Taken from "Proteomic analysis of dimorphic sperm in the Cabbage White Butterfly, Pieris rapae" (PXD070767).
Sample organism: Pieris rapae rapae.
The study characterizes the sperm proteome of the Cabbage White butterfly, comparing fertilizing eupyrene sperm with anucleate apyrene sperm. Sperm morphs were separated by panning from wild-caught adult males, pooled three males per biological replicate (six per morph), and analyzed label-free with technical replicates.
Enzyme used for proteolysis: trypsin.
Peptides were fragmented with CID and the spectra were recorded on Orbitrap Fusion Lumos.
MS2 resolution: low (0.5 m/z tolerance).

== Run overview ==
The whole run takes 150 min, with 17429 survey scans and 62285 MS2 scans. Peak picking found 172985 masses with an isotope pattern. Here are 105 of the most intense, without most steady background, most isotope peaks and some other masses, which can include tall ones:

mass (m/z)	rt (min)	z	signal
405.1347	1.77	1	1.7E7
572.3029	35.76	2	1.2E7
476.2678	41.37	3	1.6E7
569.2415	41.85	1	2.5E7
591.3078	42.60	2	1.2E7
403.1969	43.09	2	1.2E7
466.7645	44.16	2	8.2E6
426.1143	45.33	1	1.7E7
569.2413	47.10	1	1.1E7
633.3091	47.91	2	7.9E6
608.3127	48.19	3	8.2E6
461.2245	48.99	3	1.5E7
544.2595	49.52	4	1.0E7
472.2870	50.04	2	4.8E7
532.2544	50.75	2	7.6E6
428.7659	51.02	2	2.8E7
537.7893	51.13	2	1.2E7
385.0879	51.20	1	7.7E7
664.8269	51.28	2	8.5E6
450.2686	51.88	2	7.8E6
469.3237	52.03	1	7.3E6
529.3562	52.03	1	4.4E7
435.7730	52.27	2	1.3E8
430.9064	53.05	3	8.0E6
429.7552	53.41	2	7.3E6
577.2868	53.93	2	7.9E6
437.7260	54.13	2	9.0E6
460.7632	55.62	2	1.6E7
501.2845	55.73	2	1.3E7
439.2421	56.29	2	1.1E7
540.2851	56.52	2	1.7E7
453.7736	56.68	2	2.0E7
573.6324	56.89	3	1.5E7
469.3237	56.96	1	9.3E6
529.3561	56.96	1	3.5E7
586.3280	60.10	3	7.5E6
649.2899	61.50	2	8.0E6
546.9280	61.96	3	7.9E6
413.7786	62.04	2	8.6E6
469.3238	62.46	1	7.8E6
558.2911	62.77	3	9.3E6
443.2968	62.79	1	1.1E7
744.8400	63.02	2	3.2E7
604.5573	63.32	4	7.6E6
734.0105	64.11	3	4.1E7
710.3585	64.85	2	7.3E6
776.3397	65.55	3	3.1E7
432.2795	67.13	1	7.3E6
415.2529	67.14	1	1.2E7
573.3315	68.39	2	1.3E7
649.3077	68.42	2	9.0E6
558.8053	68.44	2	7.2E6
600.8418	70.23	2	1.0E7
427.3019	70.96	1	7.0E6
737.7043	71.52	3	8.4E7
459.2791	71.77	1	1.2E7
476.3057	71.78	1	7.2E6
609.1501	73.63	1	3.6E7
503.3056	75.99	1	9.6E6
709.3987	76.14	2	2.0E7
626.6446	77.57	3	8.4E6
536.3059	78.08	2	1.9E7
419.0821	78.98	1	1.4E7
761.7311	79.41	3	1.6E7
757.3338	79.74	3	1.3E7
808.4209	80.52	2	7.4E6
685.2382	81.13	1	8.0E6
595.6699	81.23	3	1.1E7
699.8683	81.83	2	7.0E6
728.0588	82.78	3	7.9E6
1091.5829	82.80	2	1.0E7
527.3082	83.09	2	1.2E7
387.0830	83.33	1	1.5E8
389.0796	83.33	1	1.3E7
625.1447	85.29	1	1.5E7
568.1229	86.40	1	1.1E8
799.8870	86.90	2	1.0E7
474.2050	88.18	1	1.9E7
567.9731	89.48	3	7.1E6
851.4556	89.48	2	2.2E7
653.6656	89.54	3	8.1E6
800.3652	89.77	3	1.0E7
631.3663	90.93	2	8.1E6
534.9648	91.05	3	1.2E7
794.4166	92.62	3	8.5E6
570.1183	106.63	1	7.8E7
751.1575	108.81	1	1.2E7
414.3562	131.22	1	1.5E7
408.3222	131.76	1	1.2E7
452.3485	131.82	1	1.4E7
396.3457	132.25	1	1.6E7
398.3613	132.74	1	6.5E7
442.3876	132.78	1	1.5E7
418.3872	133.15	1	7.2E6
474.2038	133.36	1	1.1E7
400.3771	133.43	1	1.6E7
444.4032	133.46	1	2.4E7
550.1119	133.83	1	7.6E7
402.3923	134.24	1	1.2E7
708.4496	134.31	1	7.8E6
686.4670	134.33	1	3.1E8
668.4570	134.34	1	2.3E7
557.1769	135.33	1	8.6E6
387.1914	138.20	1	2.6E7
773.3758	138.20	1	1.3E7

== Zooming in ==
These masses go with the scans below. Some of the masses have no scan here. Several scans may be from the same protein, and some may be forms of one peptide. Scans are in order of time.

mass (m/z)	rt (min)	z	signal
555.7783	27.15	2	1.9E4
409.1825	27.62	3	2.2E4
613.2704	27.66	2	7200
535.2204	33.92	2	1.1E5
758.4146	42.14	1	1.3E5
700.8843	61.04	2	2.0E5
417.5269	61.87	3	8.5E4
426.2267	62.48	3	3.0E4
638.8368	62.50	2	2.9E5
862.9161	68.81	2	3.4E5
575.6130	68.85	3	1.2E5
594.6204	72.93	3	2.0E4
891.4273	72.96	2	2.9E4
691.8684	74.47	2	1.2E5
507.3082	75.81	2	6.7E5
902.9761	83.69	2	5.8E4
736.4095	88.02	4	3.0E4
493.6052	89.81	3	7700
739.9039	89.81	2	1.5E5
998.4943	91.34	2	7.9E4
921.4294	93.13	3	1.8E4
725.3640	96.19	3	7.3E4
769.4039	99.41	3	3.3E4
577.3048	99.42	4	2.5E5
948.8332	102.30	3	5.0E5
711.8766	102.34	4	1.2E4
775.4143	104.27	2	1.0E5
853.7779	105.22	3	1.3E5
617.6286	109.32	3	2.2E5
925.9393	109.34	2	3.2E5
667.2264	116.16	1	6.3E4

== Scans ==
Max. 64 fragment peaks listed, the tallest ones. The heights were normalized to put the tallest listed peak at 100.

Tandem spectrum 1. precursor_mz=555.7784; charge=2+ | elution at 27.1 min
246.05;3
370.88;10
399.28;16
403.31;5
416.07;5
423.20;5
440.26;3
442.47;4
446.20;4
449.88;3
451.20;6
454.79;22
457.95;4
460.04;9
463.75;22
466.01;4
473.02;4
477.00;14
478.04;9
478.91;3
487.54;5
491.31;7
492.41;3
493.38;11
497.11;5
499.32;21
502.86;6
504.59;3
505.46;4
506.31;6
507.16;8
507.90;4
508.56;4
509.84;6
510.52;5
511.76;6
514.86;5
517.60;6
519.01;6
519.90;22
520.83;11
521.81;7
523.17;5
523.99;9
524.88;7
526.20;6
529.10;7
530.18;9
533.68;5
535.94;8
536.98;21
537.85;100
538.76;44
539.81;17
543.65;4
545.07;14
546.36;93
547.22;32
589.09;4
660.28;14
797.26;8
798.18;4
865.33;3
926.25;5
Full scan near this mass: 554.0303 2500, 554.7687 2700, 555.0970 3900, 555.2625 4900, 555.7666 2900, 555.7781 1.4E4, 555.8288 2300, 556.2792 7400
Putative peptide: LAEHDEAVAR (99%)
Source protein: Sperm-associated antigen 6 (PMACD_LOCUS11973, A0A821VHZ9, Pieris macdunnoughi)
Peak labels: y2 246.05, y4 416.07, y5 545.07, y6 660.28, y7 797.26, y8 926.25, y8^2+ 463.75, y9^2+ 499.32, b4 451.20, b8 865.33, y8-H2O^2+ 454.79, a4 423.20, y7^2+ or y4-NH3 399.28, parent-H2O^2+ 546.36, y7 13C 798.18

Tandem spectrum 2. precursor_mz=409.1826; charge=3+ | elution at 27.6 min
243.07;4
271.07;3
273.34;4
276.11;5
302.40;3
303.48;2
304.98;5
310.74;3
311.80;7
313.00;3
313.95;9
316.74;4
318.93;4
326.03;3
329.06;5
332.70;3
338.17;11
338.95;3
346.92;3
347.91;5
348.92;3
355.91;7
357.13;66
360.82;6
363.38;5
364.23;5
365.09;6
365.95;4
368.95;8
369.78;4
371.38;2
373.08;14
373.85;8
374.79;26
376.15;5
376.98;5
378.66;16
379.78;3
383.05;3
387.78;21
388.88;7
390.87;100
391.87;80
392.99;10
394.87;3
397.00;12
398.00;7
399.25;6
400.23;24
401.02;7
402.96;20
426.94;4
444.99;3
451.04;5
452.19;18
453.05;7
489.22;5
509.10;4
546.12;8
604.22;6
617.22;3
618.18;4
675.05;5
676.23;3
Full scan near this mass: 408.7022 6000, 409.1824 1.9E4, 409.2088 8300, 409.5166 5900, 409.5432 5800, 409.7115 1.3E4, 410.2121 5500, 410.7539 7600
Putative peptide: RGC[Carbamidomethyl]GDEVNYR (90%)
Source protein: EF-hand domain-containing protein (PMACD_LOCUS4461, A0A821Q344, Pieris macdunnoughi)
Peak labels: y2 338.17, y3 452.19, b5 546.12, b7^2+ 387.78, b3-NH3 357.13, b7-H2O^2+ 378.66, y3 13C 453.05

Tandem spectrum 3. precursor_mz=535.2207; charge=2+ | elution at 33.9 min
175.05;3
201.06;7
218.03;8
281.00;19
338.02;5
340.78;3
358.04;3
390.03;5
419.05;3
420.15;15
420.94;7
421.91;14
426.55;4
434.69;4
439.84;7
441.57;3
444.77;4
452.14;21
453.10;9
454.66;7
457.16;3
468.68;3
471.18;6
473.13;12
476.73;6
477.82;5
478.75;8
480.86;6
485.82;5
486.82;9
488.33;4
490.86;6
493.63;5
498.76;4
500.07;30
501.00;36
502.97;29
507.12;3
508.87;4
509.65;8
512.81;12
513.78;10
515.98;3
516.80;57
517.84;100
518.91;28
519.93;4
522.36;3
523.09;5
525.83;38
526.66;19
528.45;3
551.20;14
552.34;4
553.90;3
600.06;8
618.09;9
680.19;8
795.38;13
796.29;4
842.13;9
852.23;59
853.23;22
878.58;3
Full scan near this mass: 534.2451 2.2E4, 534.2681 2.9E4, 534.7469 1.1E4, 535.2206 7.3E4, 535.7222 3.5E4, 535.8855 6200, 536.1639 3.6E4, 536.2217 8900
Against scan 2, the neutral mass is about 156.10 Da lighter. The peaks in common include that scan's y2 and y3. Moved by the same mass: scan 2's b5 to 390.03 (b4 here).
Putative peptide: GC[Carbamidomethyl]GDEVNYR (99%)
Source protein: EF-hand domain-containing protein (PMACD_LOCUS4461, A0A821Q344, Pieris macdunnoughi)
Peak labels: y1 175.05, y2 338.02, y3 452.14, y4 551.20, y5 680.19, y6 795.38, y7 852.23, b2 218.03, b4 390.03, b6 618.09, b5-H2O 501.00, b6-H2O 600.06, parent-H2O^2+ 525.83, y4 13C 552.34, y6 13C 796.29, y7 13C 853.23

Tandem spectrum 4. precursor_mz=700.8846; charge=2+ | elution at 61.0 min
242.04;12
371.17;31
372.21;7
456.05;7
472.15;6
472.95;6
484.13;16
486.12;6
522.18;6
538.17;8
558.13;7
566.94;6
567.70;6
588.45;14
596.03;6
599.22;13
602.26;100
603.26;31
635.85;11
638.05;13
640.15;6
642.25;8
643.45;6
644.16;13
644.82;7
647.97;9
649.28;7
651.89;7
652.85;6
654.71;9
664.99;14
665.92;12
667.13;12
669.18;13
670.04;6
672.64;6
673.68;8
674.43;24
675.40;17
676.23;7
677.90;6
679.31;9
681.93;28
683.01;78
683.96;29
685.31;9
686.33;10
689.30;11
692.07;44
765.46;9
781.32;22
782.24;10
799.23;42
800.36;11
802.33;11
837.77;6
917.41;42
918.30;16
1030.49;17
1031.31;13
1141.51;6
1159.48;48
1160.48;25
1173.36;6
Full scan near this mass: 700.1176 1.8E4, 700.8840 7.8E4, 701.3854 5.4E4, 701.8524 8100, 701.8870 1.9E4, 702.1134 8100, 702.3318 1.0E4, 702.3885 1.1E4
Putative peptide: IQEIDTVPGTSLK (99%)
Source protein: Sperm-associated antigen 6 (PMACD_LOCUS11973, A0A821VHZ9, Pieris macdunnoughi)
Peak labels: y6 602.26, y8 802.33, y9 917.41, y10 1030.49, y11 1159.48, b2 242.04, b3 371.17, b4 484.13, b5 599.22, b7 799.23, b7-H2O 781.32, parent-H2O^2+ 692.07, b3 13C 372.21, y6 13C 603.26, b7-H2O 13C 782.24, b7 13C 800.36, y9 13C 918.30, y10 13C 1031.31, y11 13C 1160.48

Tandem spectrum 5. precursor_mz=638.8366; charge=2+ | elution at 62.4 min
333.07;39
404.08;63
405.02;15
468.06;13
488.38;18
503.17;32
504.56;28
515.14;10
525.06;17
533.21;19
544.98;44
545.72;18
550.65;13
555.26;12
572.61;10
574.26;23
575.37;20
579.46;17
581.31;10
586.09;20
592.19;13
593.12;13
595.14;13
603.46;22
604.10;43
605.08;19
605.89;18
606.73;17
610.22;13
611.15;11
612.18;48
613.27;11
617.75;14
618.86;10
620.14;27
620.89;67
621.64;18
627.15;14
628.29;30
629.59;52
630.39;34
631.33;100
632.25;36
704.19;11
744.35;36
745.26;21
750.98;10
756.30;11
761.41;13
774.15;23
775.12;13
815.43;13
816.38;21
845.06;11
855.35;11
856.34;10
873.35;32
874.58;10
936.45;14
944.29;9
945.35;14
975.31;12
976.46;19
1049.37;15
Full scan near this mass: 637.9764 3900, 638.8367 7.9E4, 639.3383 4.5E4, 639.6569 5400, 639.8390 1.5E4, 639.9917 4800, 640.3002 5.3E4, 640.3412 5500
Putative peptide: STLC[Carbamidomethyl]ALGAVASAR (99%)
Source protein: Sperm-associated antigen 6 (PMACD_LOCUS11973, A0A821VHZ9, Pieris macdunnoughi)
Peak labels: y3 333.07, y4 404.08, y5 503.17, y6 574.26, y7 631.33, y8 744.35, y9 815.43, y10 975.31, y10^2+ 488.38, y11^2+ 544.98, b5 533.21, b9 873.35, b5-H2O 515.14, b8-H2O 756.30, b9-H2O 855.35, parent-H2O^2+ 629.59, y4 13C 405.02, y7 13C 632.25, y8 13C 745.26

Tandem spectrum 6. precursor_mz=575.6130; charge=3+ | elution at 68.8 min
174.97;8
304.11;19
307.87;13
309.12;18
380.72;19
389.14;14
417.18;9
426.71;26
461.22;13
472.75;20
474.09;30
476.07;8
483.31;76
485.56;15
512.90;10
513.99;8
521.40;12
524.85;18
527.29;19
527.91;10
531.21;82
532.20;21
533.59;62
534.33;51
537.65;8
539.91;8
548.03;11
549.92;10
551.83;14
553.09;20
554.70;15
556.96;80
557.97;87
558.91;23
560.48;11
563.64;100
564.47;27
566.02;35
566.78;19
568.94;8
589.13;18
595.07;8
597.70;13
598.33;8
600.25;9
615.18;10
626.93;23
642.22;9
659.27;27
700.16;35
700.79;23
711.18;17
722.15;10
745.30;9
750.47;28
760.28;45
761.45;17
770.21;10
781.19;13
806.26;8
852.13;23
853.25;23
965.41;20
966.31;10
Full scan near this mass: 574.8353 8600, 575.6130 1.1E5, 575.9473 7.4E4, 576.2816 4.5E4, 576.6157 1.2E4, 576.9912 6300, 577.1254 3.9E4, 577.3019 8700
Putative peptide: FC[Carbamidomethyl]STVGEALTQGGLER (99%)
Source protein: EF-hand domain-containing protein (PMACD_LOCUS4461, A0A821Q344, Pieris macdunnoughi)
Peak labels: y1 174.97, y2 304.11, y3 417.18, y5 531.21, y6 659.27, y7 760.28, y7^2+ 380.72, y9^2+ 472.75, y10^2+ 537.65, y11^2+ 566.02, y12^2+ 615.18, b5 595.07, b7 781.19, b8^2+ 426.71, b9 965.41, b9^2+ 483.31, b10^2+ 533.59, b11^2+ 597.70, b14^2+ 711.18, y6-NH3 642.22, b10-H2O^2+ 524.85, y4 or b9-H2O^2+ 474.09, y5 13C 532.20, y7 13C 761.45, b9 13C 966.31

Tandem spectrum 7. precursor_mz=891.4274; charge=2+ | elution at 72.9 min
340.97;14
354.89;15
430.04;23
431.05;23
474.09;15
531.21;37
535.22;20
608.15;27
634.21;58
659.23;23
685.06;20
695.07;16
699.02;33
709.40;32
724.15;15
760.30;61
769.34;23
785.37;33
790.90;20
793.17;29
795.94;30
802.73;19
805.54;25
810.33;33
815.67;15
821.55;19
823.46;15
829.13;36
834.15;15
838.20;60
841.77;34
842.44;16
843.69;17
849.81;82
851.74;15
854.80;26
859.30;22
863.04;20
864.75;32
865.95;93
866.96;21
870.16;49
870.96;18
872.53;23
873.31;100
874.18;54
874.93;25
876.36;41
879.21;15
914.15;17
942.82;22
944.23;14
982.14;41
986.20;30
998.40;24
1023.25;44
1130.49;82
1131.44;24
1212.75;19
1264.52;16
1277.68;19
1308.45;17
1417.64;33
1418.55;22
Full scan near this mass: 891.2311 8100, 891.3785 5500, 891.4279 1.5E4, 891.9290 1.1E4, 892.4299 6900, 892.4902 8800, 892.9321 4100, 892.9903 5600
Compared with scan 6, the neutral mass is about 57.02 Da heavier. Recurring here: that scan's y5, y6 and y7. Moved by the same mass: scan 6's b7 to 838.20, y3 to 474.09 (y4 here).
Putative peptide: [Carbamidomethyl]-FC[Carbamidomethyl]STVGEALTQGGLER (90%)
Source protein: EF-hand domain-containing protein (PMACD_LOCUS4461, A0A821Q344, Pieris macdunnoughi)
Peak labels: y4 474.09, y5 531.21, y6 659.23, y7 760.30, y8 873.31, y11 1130.49, y14 1417.64, b7 838.20, b12 1308.45, b4-H2O 535.22, b5-H2O 634.21, y14^2+ or b6 709.40, y8 13C 874.18, y11 13C 1131.44, y14 13C 1418.55

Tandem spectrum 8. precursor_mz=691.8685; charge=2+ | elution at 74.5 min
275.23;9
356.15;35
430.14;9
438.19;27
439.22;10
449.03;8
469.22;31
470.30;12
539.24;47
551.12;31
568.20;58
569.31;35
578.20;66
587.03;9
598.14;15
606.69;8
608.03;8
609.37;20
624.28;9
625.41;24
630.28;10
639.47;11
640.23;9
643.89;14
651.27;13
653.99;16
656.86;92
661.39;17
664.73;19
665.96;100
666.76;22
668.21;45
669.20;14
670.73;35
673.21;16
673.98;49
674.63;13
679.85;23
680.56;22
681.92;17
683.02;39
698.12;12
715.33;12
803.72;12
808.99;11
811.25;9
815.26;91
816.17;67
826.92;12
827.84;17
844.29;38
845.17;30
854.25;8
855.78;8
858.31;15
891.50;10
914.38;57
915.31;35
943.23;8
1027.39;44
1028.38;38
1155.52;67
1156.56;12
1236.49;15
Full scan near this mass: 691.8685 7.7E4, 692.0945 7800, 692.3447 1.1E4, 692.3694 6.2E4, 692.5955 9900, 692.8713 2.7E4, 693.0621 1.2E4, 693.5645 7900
Putative peptide: NIQLVFETYQK (99%)
Source protein: Sperm-associated antigen 6 (PMACD_LOCUS11973, A0A821VHZ9, Pieris macdunnoughi)
Peak labels: y2 275.23, y3 438.19, y4 539.24, y5 668.21, y6 815.26, y7 914.38, y8 1027.39, y9 1155.52, y9^2+ 578.20, b3 356.15, b4 469.22, b5 568.20, b6 715.33, b7 844.29, b10 1236.49, y5-NH3 651.27, parent-H2O^2+ 683.02, y3 13C 439.22, b4 13C 470.30, y5 13C 669.20, y7 13C 915.31, y9 13C 1156.56

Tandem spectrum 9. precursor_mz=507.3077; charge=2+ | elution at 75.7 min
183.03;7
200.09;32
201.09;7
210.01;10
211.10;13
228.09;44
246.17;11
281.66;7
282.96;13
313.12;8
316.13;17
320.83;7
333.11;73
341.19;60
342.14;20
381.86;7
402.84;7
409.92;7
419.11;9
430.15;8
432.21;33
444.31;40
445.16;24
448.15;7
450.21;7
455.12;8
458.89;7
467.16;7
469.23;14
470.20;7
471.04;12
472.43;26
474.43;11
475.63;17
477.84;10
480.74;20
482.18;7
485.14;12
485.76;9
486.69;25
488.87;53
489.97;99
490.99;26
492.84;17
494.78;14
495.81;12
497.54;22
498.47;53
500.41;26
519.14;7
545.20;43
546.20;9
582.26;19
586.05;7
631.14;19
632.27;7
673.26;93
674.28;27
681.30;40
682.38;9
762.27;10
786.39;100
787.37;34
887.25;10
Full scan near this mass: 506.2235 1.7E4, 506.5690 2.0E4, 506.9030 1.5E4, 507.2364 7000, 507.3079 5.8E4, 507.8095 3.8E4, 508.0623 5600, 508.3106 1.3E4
Putative peptide: NLLQLVSAR (99%)
Source protein: EF-hand domain-containing protein (PMACD_LOCUS4461, A0A821Q344, Pieris macdunnoughi)
Peak labels: y2 246.17, y3 333.11, y4 432.21, y5 545.20, y6 673.26, y7 786.39, y8^2+ 450.21, b2 228.09, b3 341.19, b4 469.23, b5 582.26, b6 681.30, b2-H2O 210.01, b2-NH3 211.10, a2 200.09, a3 313.12, parent-H2O^2+ 498.47, y5 13C 546.20, y6 13C 674.28, b6 13C 682.38, y7 13C 787.37

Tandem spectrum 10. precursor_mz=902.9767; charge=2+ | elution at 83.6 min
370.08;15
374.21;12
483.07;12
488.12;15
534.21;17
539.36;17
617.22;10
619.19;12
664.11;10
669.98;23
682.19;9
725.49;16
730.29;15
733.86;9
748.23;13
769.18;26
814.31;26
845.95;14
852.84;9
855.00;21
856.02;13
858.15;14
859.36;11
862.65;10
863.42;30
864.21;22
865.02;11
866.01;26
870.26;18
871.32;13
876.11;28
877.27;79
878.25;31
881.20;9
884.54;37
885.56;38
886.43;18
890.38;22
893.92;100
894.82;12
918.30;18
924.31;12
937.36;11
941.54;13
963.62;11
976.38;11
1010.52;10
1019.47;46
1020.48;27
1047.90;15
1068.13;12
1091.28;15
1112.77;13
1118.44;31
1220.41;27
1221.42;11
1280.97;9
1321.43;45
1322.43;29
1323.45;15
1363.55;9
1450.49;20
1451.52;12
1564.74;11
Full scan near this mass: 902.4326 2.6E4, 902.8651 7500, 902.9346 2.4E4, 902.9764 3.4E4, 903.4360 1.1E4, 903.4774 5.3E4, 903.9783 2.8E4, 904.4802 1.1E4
Putative peptide: QLLSGGMVTSTLENLNK (99%)
Source protein: Sperm-associated antigen 6 (PMACD_LOCUS11973, A0A821VHZ9, Pieris macdunnoughi)
Peak labels: y3 374.21, y4 488.12, y5 617.22, y6 730.29, y8 918.30, y9 1019.47, y10 1118.44, y13 1363.55, y13^2+ 682.19, y14 1450.49, y7-NH3 814.31, b8-NH3 769.18, b9-NH3 870.26, parent-H2O^2+ 893.92, y9 13C 1020.48, y14 13C 1451.52

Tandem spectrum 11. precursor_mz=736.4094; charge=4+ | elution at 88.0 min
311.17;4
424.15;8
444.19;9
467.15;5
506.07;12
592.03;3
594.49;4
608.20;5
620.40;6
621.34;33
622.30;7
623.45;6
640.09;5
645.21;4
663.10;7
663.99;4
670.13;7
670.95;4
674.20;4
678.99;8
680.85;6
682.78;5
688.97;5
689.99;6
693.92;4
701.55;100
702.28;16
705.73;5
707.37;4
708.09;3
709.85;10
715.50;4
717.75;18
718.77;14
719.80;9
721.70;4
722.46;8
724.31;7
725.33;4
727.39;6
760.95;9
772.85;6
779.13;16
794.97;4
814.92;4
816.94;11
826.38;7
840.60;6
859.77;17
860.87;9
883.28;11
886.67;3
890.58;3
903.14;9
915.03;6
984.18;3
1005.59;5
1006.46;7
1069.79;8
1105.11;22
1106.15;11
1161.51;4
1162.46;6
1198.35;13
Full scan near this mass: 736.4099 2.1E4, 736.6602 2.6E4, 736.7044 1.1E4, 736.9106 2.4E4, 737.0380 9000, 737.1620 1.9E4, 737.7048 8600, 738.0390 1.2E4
Putative peptide: [Gln->pyro-Glu]-QIAAGALVDLAQHKPEAVVDAGAIPHLVR (99%)
Source protein: Sperm-associated antigen 6 (PMACD_LOCUS11973, A0A821VHZ9, Pieris macdunnoughi)
Peak labels: y5 621.34, y22^3+ 779.13, y23^3+ 816.94, y25^3+ 859.77, y26^3+ 883.28, b5 424.15, b7 608.20, b8 707.37, b11 1006.46, b20^2+ 1005.59, b23^2+ 1105.11, y5 13C 622.30

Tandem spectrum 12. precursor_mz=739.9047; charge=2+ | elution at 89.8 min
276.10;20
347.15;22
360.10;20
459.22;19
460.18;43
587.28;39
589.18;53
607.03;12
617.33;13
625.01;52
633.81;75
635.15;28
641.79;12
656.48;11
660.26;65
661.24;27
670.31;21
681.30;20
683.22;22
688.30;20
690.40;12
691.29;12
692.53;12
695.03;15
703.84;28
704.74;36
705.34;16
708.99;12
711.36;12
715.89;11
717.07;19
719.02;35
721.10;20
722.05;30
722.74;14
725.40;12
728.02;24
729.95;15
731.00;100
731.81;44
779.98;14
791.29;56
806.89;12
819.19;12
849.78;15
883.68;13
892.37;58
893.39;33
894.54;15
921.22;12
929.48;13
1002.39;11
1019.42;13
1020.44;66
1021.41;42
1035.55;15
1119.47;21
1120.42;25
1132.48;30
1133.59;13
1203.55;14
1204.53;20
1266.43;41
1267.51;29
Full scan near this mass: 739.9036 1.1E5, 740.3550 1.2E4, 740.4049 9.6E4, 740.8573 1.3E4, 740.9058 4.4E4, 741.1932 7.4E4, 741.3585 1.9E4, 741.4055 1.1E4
Putative peptide: LVFVQTMAELATR (99%)
Source protein: Sperm-associated antigen 6 (PMACD_LOCUS11973, A0A821VHZ9, Pieris macdunnoughi)
Peak labels: y2 276.10, y3 347.15, y4 460.18, y5 589.18, y6 660.26, y7 791.29, y8 892.37, y9 1020.44, y10 1119.47, y11 1266.43, y11^2+ 633.81, y12^2+ 683.22, b3 360.10, b4 459.22, b5 587.28, b6 688.30, b9 1019.42, b10 1132.48, b11 1203.55, b6-H2O 670.31, b9-NH3 or y9-H2O 1002.39, parent-H2O^2+ 731.00, y6 13C 661.24, y8 13C 893.39, y9 13C 1021.41, b10 13C 1133.59, y11 13C 1267.51

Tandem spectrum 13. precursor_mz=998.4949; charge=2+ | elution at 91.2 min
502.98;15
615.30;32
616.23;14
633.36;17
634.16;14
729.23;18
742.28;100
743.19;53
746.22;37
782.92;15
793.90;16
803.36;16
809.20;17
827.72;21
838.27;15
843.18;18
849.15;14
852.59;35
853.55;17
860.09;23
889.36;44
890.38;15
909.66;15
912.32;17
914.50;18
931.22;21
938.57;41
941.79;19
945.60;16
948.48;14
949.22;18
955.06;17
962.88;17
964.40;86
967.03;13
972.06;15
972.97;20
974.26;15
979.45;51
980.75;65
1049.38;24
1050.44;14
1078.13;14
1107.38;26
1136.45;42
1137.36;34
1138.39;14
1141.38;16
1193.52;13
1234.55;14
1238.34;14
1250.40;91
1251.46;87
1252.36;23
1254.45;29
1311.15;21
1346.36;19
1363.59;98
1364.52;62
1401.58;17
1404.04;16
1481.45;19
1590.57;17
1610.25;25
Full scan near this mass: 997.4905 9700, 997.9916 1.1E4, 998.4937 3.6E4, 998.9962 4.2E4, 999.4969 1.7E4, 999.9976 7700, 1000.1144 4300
Putative peptide: EYINIINSC[Carbamidomethyl]FPEEIVR (99%)
Source protein: Sperm-associated antigen 6 (PMACD_LOCUS11973, A0A821VHZ9, Pieris macdunnoughi)
Peak labels: y6 742.28, y7 889.36, y8 1049.38, y9 1136.45, y10 1250.40, y11 1363.59, y13 1590.57, y14^2+ 852.59, b6 746.22, b9 1107.38, b10 1254.45, b6-NH3 729.23, y6 13C 743.19, y7 13C 890.38, y8 13C 1050.44, y9 13C 1137.36, y10 13C 1251.46, y11 13C 1364.52

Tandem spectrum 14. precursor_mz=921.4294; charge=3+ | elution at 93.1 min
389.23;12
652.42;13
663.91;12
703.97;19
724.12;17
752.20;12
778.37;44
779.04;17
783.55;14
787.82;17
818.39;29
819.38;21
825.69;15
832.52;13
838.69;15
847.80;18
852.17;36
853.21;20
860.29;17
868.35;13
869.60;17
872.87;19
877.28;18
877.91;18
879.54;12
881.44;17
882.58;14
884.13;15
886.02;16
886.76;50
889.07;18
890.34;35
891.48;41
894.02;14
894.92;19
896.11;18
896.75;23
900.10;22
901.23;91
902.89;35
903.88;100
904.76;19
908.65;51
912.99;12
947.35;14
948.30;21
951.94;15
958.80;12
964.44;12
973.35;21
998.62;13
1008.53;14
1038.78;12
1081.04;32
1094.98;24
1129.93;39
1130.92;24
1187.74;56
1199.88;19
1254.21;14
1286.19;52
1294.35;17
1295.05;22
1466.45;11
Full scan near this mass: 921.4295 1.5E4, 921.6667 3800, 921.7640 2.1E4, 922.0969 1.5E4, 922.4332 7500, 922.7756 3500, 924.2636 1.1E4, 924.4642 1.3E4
Putative peptide: THDPEIAQYLEEEFIEDQADTIR (90%)
Source protein: Ferritin (A9NJI6, Pieris rapae)
Peak labels: y3 389.23, y7 818.39, y8 947.35, b13^2+ 778.37, b14^2+ 852.17, b15^2+ 908.65, b16^2+ 973.35, b18^2+ 1094.98, b19^2+ 1129.93, b20^2+ 1187.74, b22^2+ 1295.05

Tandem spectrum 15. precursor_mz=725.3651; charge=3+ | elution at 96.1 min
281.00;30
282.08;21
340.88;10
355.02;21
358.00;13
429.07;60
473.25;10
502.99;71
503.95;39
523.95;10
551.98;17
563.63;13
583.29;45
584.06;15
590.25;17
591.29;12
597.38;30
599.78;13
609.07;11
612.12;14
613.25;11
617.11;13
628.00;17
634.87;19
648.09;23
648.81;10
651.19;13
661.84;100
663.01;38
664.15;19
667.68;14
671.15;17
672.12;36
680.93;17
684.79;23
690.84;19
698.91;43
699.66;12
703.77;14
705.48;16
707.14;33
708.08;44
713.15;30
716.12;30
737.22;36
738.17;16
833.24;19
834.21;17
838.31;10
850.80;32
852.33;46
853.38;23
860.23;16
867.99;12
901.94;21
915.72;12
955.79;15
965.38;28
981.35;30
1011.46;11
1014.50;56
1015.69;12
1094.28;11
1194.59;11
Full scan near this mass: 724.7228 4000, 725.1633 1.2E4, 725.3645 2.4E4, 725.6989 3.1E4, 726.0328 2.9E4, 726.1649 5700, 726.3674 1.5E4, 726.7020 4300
Putative peptide: LGALEHIVSC[Carbamidomethyl]LEDFDTQVK (99%)
Source protein: Sperm-associated antigen 6 (PMACD_LOCUS11973, A0A821VHZ9, Pieris macdunnoughi)
Peak labels: y5 590.25, y6 737.22, y7 852.33, y8 981.35, y9 1094.28, y10^2+ 628.00, y11^2+ 671.15, b4 355.02, b8 833.24, b11^2+ 597.38, b12^2+ 661.84, b15^2+ 850.80, b17^2+ 965.38, b18^2+ 1014.50, y6 13C 738.17, y7 13C 853.38

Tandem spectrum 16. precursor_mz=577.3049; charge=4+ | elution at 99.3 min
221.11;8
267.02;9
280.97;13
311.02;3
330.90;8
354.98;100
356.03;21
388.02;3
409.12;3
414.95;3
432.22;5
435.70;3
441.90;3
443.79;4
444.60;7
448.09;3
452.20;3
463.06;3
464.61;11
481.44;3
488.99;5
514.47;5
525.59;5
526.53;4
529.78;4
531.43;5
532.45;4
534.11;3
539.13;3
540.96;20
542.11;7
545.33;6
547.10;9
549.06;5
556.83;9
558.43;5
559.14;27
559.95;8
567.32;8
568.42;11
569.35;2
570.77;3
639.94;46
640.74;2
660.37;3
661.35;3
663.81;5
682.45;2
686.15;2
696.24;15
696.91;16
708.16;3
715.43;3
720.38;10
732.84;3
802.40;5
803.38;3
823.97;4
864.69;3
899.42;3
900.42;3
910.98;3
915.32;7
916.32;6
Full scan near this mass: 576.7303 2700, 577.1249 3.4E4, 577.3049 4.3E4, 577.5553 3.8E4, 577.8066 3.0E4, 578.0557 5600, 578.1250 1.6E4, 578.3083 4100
Putative peptide: FPDQLSNILEVFKDIDKER (99%)
Source protein: EF-hand domain-containing protein (PMACD_LOCUS4461, A0A821Q344, Pieris macdunnoughi)
Peak labels: y3 432.22, y4 547.10, y5 660.37, y5^2+ 330.90, y10^2+ 639.94, y11^2+ 696.24, y11^3+ 464.61, y18^3+ 720.38, b7 802.40, b8 915.32, b7 13C 803.38

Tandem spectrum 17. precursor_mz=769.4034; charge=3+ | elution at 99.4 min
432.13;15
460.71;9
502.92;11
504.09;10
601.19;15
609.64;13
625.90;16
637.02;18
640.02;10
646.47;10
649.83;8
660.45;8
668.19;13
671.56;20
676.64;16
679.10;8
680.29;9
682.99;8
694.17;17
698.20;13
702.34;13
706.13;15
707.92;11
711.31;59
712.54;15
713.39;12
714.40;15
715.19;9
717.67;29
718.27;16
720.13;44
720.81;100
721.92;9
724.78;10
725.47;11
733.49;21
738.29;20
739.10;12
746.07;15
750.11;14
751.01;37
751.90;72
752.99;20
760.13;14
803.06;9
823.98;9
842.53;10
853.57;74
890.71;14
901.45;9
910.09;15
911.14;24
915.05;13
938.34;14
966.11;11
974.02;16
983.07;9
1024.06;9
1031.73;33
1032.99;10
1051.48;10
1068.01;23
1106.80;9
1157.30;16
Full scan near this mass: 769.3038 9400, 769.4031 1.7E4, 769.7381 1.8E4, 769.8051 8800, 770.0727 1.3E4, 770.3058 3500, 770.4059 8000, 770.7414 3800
Same neutral mass as scan 16, in a different charge state and at about the same time. Shared peaks include that scan's y3, y5, y10^2+ and y18^3+.
Putative peptide: FPDQLSNILEVFKDIDKER (99%)
Source protein: EF-hand domain-containing protein (PMACD_LOCUS4461, A0A821Q344, Pieris macdunnoughi)
Peak labels: y3 432.13, y5 660.45, y10^2+ 640.02, y14^2+ 853.57, y15^2+ 910.09, y16^2+ 974.02, y17^2+ 1031.73, y18^3+ 720.81, b12^2+ 702.34, b14^2+ 823.98

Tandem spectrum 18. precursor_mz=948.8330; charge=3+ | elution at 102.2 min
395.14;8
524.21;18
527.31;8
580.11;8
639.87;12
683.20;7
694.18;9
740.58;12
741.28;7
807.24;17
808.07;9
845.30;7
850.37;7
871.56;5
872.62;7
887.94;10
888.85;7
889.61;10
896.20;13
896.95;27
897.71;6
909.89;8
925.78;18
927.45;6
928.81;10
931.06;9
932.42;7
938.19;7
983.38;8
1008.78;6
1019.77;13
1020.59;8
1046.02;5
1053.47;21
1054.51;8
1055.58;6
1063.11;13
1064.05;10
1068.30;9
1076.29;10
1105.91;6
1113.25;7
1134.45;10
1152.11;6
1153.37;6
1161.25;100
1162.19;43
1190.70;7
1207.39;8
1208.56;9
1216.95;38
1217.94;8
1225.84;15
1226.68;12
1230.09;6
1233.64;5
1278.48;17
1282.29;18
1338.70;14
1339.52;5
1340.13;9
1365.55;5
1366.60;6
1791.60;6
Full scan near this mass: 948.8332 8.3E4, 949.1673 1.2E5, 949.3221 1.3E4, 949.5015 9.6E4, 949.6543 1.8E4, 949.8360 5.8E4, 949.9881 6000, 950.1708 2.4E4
Putative peptide: APLLEPVPHVPTIDSPLNFLNFEER (99%)
Source protein: EF-hand domain-containing protein (PMACD_LOCUS4461, A0A821Q344, Pieris macdunnoughi)
Peak labels: y4 580.11, y5 694.18, y6 807.24, y8 1068.30, y10 1278.48, y10^2+ 639.87, y11 1365.55, y15^2+ 896.95, y18^2+ 1063.11, y20^2+ 1161.25, y21^2+ 1225.84, y22^2+ 1282.29, y23^2+ 1338.70, b4 395.14, b5 524.21, b10 1053.47, b10^2+ 527.31, b19^2+ 1019.77, b20^2+ 1076.29, y20-H2O^2+ 1152.11, b12-H2O 1233.64, b14^2+ or y12^2+ 740.58, y15-NH3^2+ or y15-H2O^2+ 887.94, y21-NH3^2+ or y21-H2O^2+ 1216.95, y6 13C 808.07, b10 13C 1054.51

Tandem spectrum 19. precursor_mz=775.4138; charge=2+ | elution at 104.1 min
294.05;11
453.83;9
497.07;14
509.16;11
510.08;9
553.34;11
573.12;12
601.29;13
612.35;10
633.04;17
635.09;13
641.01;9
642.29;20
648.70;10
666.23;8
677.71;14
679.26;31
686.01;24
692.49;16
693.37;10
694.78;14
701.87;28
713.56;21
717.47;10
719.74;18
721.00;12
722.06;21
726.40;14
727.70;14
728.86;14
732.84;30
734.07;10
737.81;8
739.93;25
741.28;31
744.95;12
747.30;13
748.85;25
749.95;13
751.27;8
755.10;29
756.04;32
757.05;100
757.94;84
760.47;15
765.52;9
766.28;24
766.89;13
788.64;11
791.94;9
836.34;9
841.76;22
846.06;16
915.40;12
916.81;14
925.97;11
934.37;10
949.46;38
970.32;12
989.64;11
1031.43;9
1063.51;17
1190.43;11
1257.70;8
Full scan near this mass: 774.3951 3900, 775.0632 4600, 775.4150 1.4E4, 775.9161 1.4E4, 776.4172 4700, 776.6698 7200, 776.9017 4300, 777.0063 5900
Putative peptide: FPDQLSNILEVFK (90%)
Source protein: EF-hand domain-containing protein (PMACD_LOCUS4461, A0A821Q344, Pieris macdunnoughi)
Peak labels: y2 294.05, y8 949.46, y12^2+ 701.87, b5 601.29, b8 915.40, parent-H2O^2+ 766.28

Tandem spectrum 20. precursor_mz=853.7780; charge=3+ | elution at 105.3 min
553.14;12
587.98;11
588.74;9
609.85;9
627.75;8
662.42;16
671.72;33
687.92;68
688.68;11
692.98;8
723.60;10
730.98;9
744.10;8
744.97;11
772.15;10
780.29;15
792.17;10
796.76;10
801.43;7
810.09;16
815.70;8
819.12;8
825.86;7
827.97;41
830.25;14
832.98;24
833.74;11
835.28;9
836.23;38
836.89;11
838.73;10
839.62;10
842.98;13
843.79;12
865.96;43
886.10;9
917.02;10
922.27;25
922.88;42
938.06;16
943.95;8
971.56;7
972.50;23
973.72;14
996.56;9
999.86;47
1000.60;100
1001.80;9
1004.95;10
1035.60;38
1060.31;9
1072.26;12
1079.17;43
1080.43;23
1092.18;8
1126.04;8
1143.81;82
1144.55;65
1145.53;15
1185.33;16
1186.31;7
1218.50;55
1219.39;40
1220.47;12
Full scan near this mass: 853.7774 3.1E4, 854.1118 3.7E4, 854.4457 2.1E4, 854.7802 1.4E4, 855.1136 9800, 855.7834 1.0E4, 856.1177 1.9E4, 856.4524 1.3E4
Putative peptide: C[Carbamidomethyl]LESAGVLELLRPLLSDAC[Carbamidomethyl]STVR (99%)
Source protein: Sperm-associated antigen 6 (PMACD_LOCUS11973, A0A821VHZ9, Pieris macdunnoughi)
Peak labels: y11 1218.50, y11^2+ 609.85, y12^2+ 687.92, y14^2+ 801.43, y15^2+ 865.96, y16^2+ 922.27, y17^2+ 971.56, y18^2+ 999.86, y19^2+ 1035.60, y20^2+ 1079.17, b8 830.25, b12^2+ 671.72, b15^2+ 832.98, y21^2+ or b21^2+ 1143.81, y11 13C 1219.39

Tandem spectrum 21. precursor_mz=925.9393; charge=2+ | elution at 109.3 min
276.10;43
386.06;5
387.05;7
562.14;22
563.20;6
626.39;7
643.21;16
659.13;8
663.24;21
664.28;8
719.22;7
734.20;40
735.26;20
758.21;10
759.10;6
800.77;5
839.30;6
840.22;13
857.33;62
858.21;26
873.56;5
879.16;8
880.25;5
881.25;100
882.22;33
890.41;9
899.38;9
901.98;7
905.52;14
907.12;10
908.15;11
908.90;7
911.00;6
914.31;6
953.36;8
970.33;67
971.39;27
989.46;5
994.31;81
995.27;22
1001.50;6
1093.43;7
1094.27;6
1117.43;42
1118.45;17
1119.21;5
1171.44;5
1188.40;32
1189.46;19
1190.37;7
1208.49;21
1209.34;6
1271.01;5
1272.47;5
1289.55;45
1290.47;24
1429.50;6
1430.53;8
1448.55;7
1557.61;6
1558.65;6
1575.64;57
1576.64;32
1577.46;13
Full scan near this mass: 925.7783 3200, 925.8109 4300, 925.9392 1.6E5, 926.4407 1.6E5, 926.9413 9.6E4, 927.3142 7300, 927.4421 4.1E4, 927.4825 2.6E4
Putative peptide: ALC[Carbamidomethyl]NALDVLFATSAQPC[Carbamidomethyl] (99%)
Source protein: EF-hand domain-containing protein (PMACD_LOCUS4461, A0A821Q344, Pieris macdunnoughi)
Peak labels: y2 276.10, y5 562.14, y6 663.24, y7 734.20, y8 881.25, y9 994.31, y10 1093.43, y11 1208.49, b6 643.21, b7 758.21, b8 857.33, b9 970.33, b10 1117.43, b11 1188.40, b12 1289.55, b15 1575.64, y3-H2O 386.06, y3-NH3 387.05, b8-H2O 839.30, b8-NH3 840.22, b9-NH3 953.36, b11-NH3 1171.44, b12-NH3 1272.47, b14-H2O 1429.50, b14-NH3 1430.53, b15-H2O 1557.61, y5 13C 563.20, y6 13C 664.28, y7 13C 735.26, b7 13C 759.10, b8 13C 858.21, y8 13C 882.22, b9 13C 971.39, y9 13C 995.27, y10 13C 1094.27, b10 13C 1118.45, b11 13C 1189.46, y11 13C 1209.34, b12 13C 1290.47, b15 13C 1576.64

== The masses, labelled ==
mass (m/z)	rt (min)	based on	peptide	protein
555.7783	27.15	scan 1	LAEHDEAVAR	Sperm-associated antigen 6 (A0A821VHZ9)
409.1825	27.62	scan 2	RGC[Carbamidomethyl]GDEVNYR	EF-hand domain-containing protein (A0A821Q344)
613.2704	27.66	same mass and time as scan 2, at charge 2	RGC[Carbamidomethyl]GDEVNYR	EF-hand domain-containing protein (A0A821Q344)
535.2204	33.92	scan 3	GC[Carbamidomethyl]GDEVNYR	EF-hand domain-containing protein (A0A821Q344)
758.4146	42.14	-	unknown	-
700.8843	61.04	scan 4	IQEIDTVPGTSLK	Sperm-associated antigen 6 (A0A821VHZ9)
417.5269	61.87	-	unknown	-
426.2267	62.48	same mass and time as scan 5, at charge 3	STLC[Carbamidomethyl]ALGAVASAR	Sperm-associated antigen 6 (A0A821VHZ9)
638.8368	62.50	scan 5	STLC[Carbamidomethyl]ALGAVASAR	Sperm-associated antigen 6 (A0A821VHZ9)
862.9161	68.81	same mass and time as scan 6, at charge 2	FC[Carbamidomethyl]STVGEALTQGGLER	EF-hand domain-containing protein (A0A821Q344)
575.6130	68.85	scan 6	FC[Carbamidomethyl]STVGEALTQGGLER	EF-hand domain-containing protein (A0A821Q344)
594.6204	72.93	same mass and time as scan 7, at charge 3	[Carbamidomethyl]-FC[Carbamidomethyl]STVGEALTQGGLER	EF-hand domain-containing protein (A0A821Q344)
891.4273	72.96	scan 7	[Carbamidomethyl]-FC[Carbamidomethyl]STVGEALTQGGLER	EF-hand domain-containing protein (A0A821Q344)
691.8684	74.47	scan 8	NIQLVFETYQK	Sperm-associated antigen 6 (A0A821VHZ9)
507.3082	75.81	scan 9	NLLQLVSAR	EF-hand domain-containing protein (A0A821Q344)
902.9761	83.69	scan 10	QLLSGGMVTSTLENLNK	Sperm-associated antigen 6 (A0A821VHZ9)
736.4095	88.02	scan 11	[Gln->pyro-Glu]-QIAAGALVDLAQHKPEAVVDAGAIPHLVR	Sperm-associated antigen 6 (A0A821VHZ9)
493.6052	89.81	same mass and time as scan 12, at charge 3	LVFVQTMAELATR	Sperm-associated antigen 6 (A0A821VHZ9)
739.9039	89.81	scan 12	LVFVQTMAELATR	Sperm-associated antigen 6 (A0A821VHZ9)
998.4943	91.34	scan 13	EYINIINSC[Carbamidomethyl]FPEEIVR	Sperm-associated antigen 6 (A0A821VHZ9)
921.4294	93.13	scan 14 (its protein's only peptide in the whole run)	THDPEIAQYLEEEFIEDQADTIR	Ferritin (A9NJI6) (rests on one peptide)
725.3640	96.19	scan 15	LGALEHIVSC[Carbamidomethyl]LEDFDTQVK	Sperm-associated antigen 6 (A0A821VHZ9)
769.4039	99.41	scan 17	FPDQLSNILEVFKDIDKER	EF-hand domain-containing protein (A0A821Q344)
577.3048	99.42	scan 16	FPDQLSNILEVFKDIDKER	EF-hand domain-containing protein (A0A821Q344)
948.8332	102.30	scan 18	APLLEPVPHVPTIDSPLNFLNFEER	EF-hand domain-containing protein (A0A821Q344)
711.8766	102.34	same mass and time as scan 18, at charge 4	APLLEPVPHVPTIDSPLNFLNFEER	EF-hand domain-containing protein (A0A821Q344)
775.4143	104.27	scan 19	FPDQLSNILEVFK	EF-hand domain-containing protein (A0A821Q344)
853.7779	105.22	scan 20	C[Carbamidomethyl]LESAGVLELLRPLLSDAC[Carbamidomethyl]STVR	Sperm-associated antigen 6 (A0A821VHZ9)
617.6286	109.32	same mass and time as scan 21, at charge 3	ALC[Carbamidomethyl]NALDVLFATSAQPC[Carbamidomethyl]	EF-hand domain-containing protein (A0A821Q344)
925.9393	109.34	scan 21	ALC[Carbamidomethyl]NALDVLFATSAQPC[Carbamidomethyl]	EF-hand domain-containing protein (A0A821Q344)
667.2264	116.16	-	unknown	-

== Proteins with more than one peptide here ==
- Scans 1, 4, 5, 8, 10, 11, 12, 13, 15 and 20: 10 peptides of Sperm-associated antigen 6 (PMACD_LOCUS11973, A0A821VHZ9, Pieris macdunnoughi). These scans cover residues 10-20, 23-35, 41-63, 73-99, 129-147, 190-218, 230-242 and 462-490 of its 533 residues.
- Scans 2, 3, 6, 7, 9, 16, 17, 18, 19 and 21: 8 peptides of EF-hand domain-containing protein (PMACD_LOCUS4461, A0A821Q344, Pieris macdunnoughi). These scans cover residues 580-620, 633-651, 668-676 and 689-715 of its 715 residues.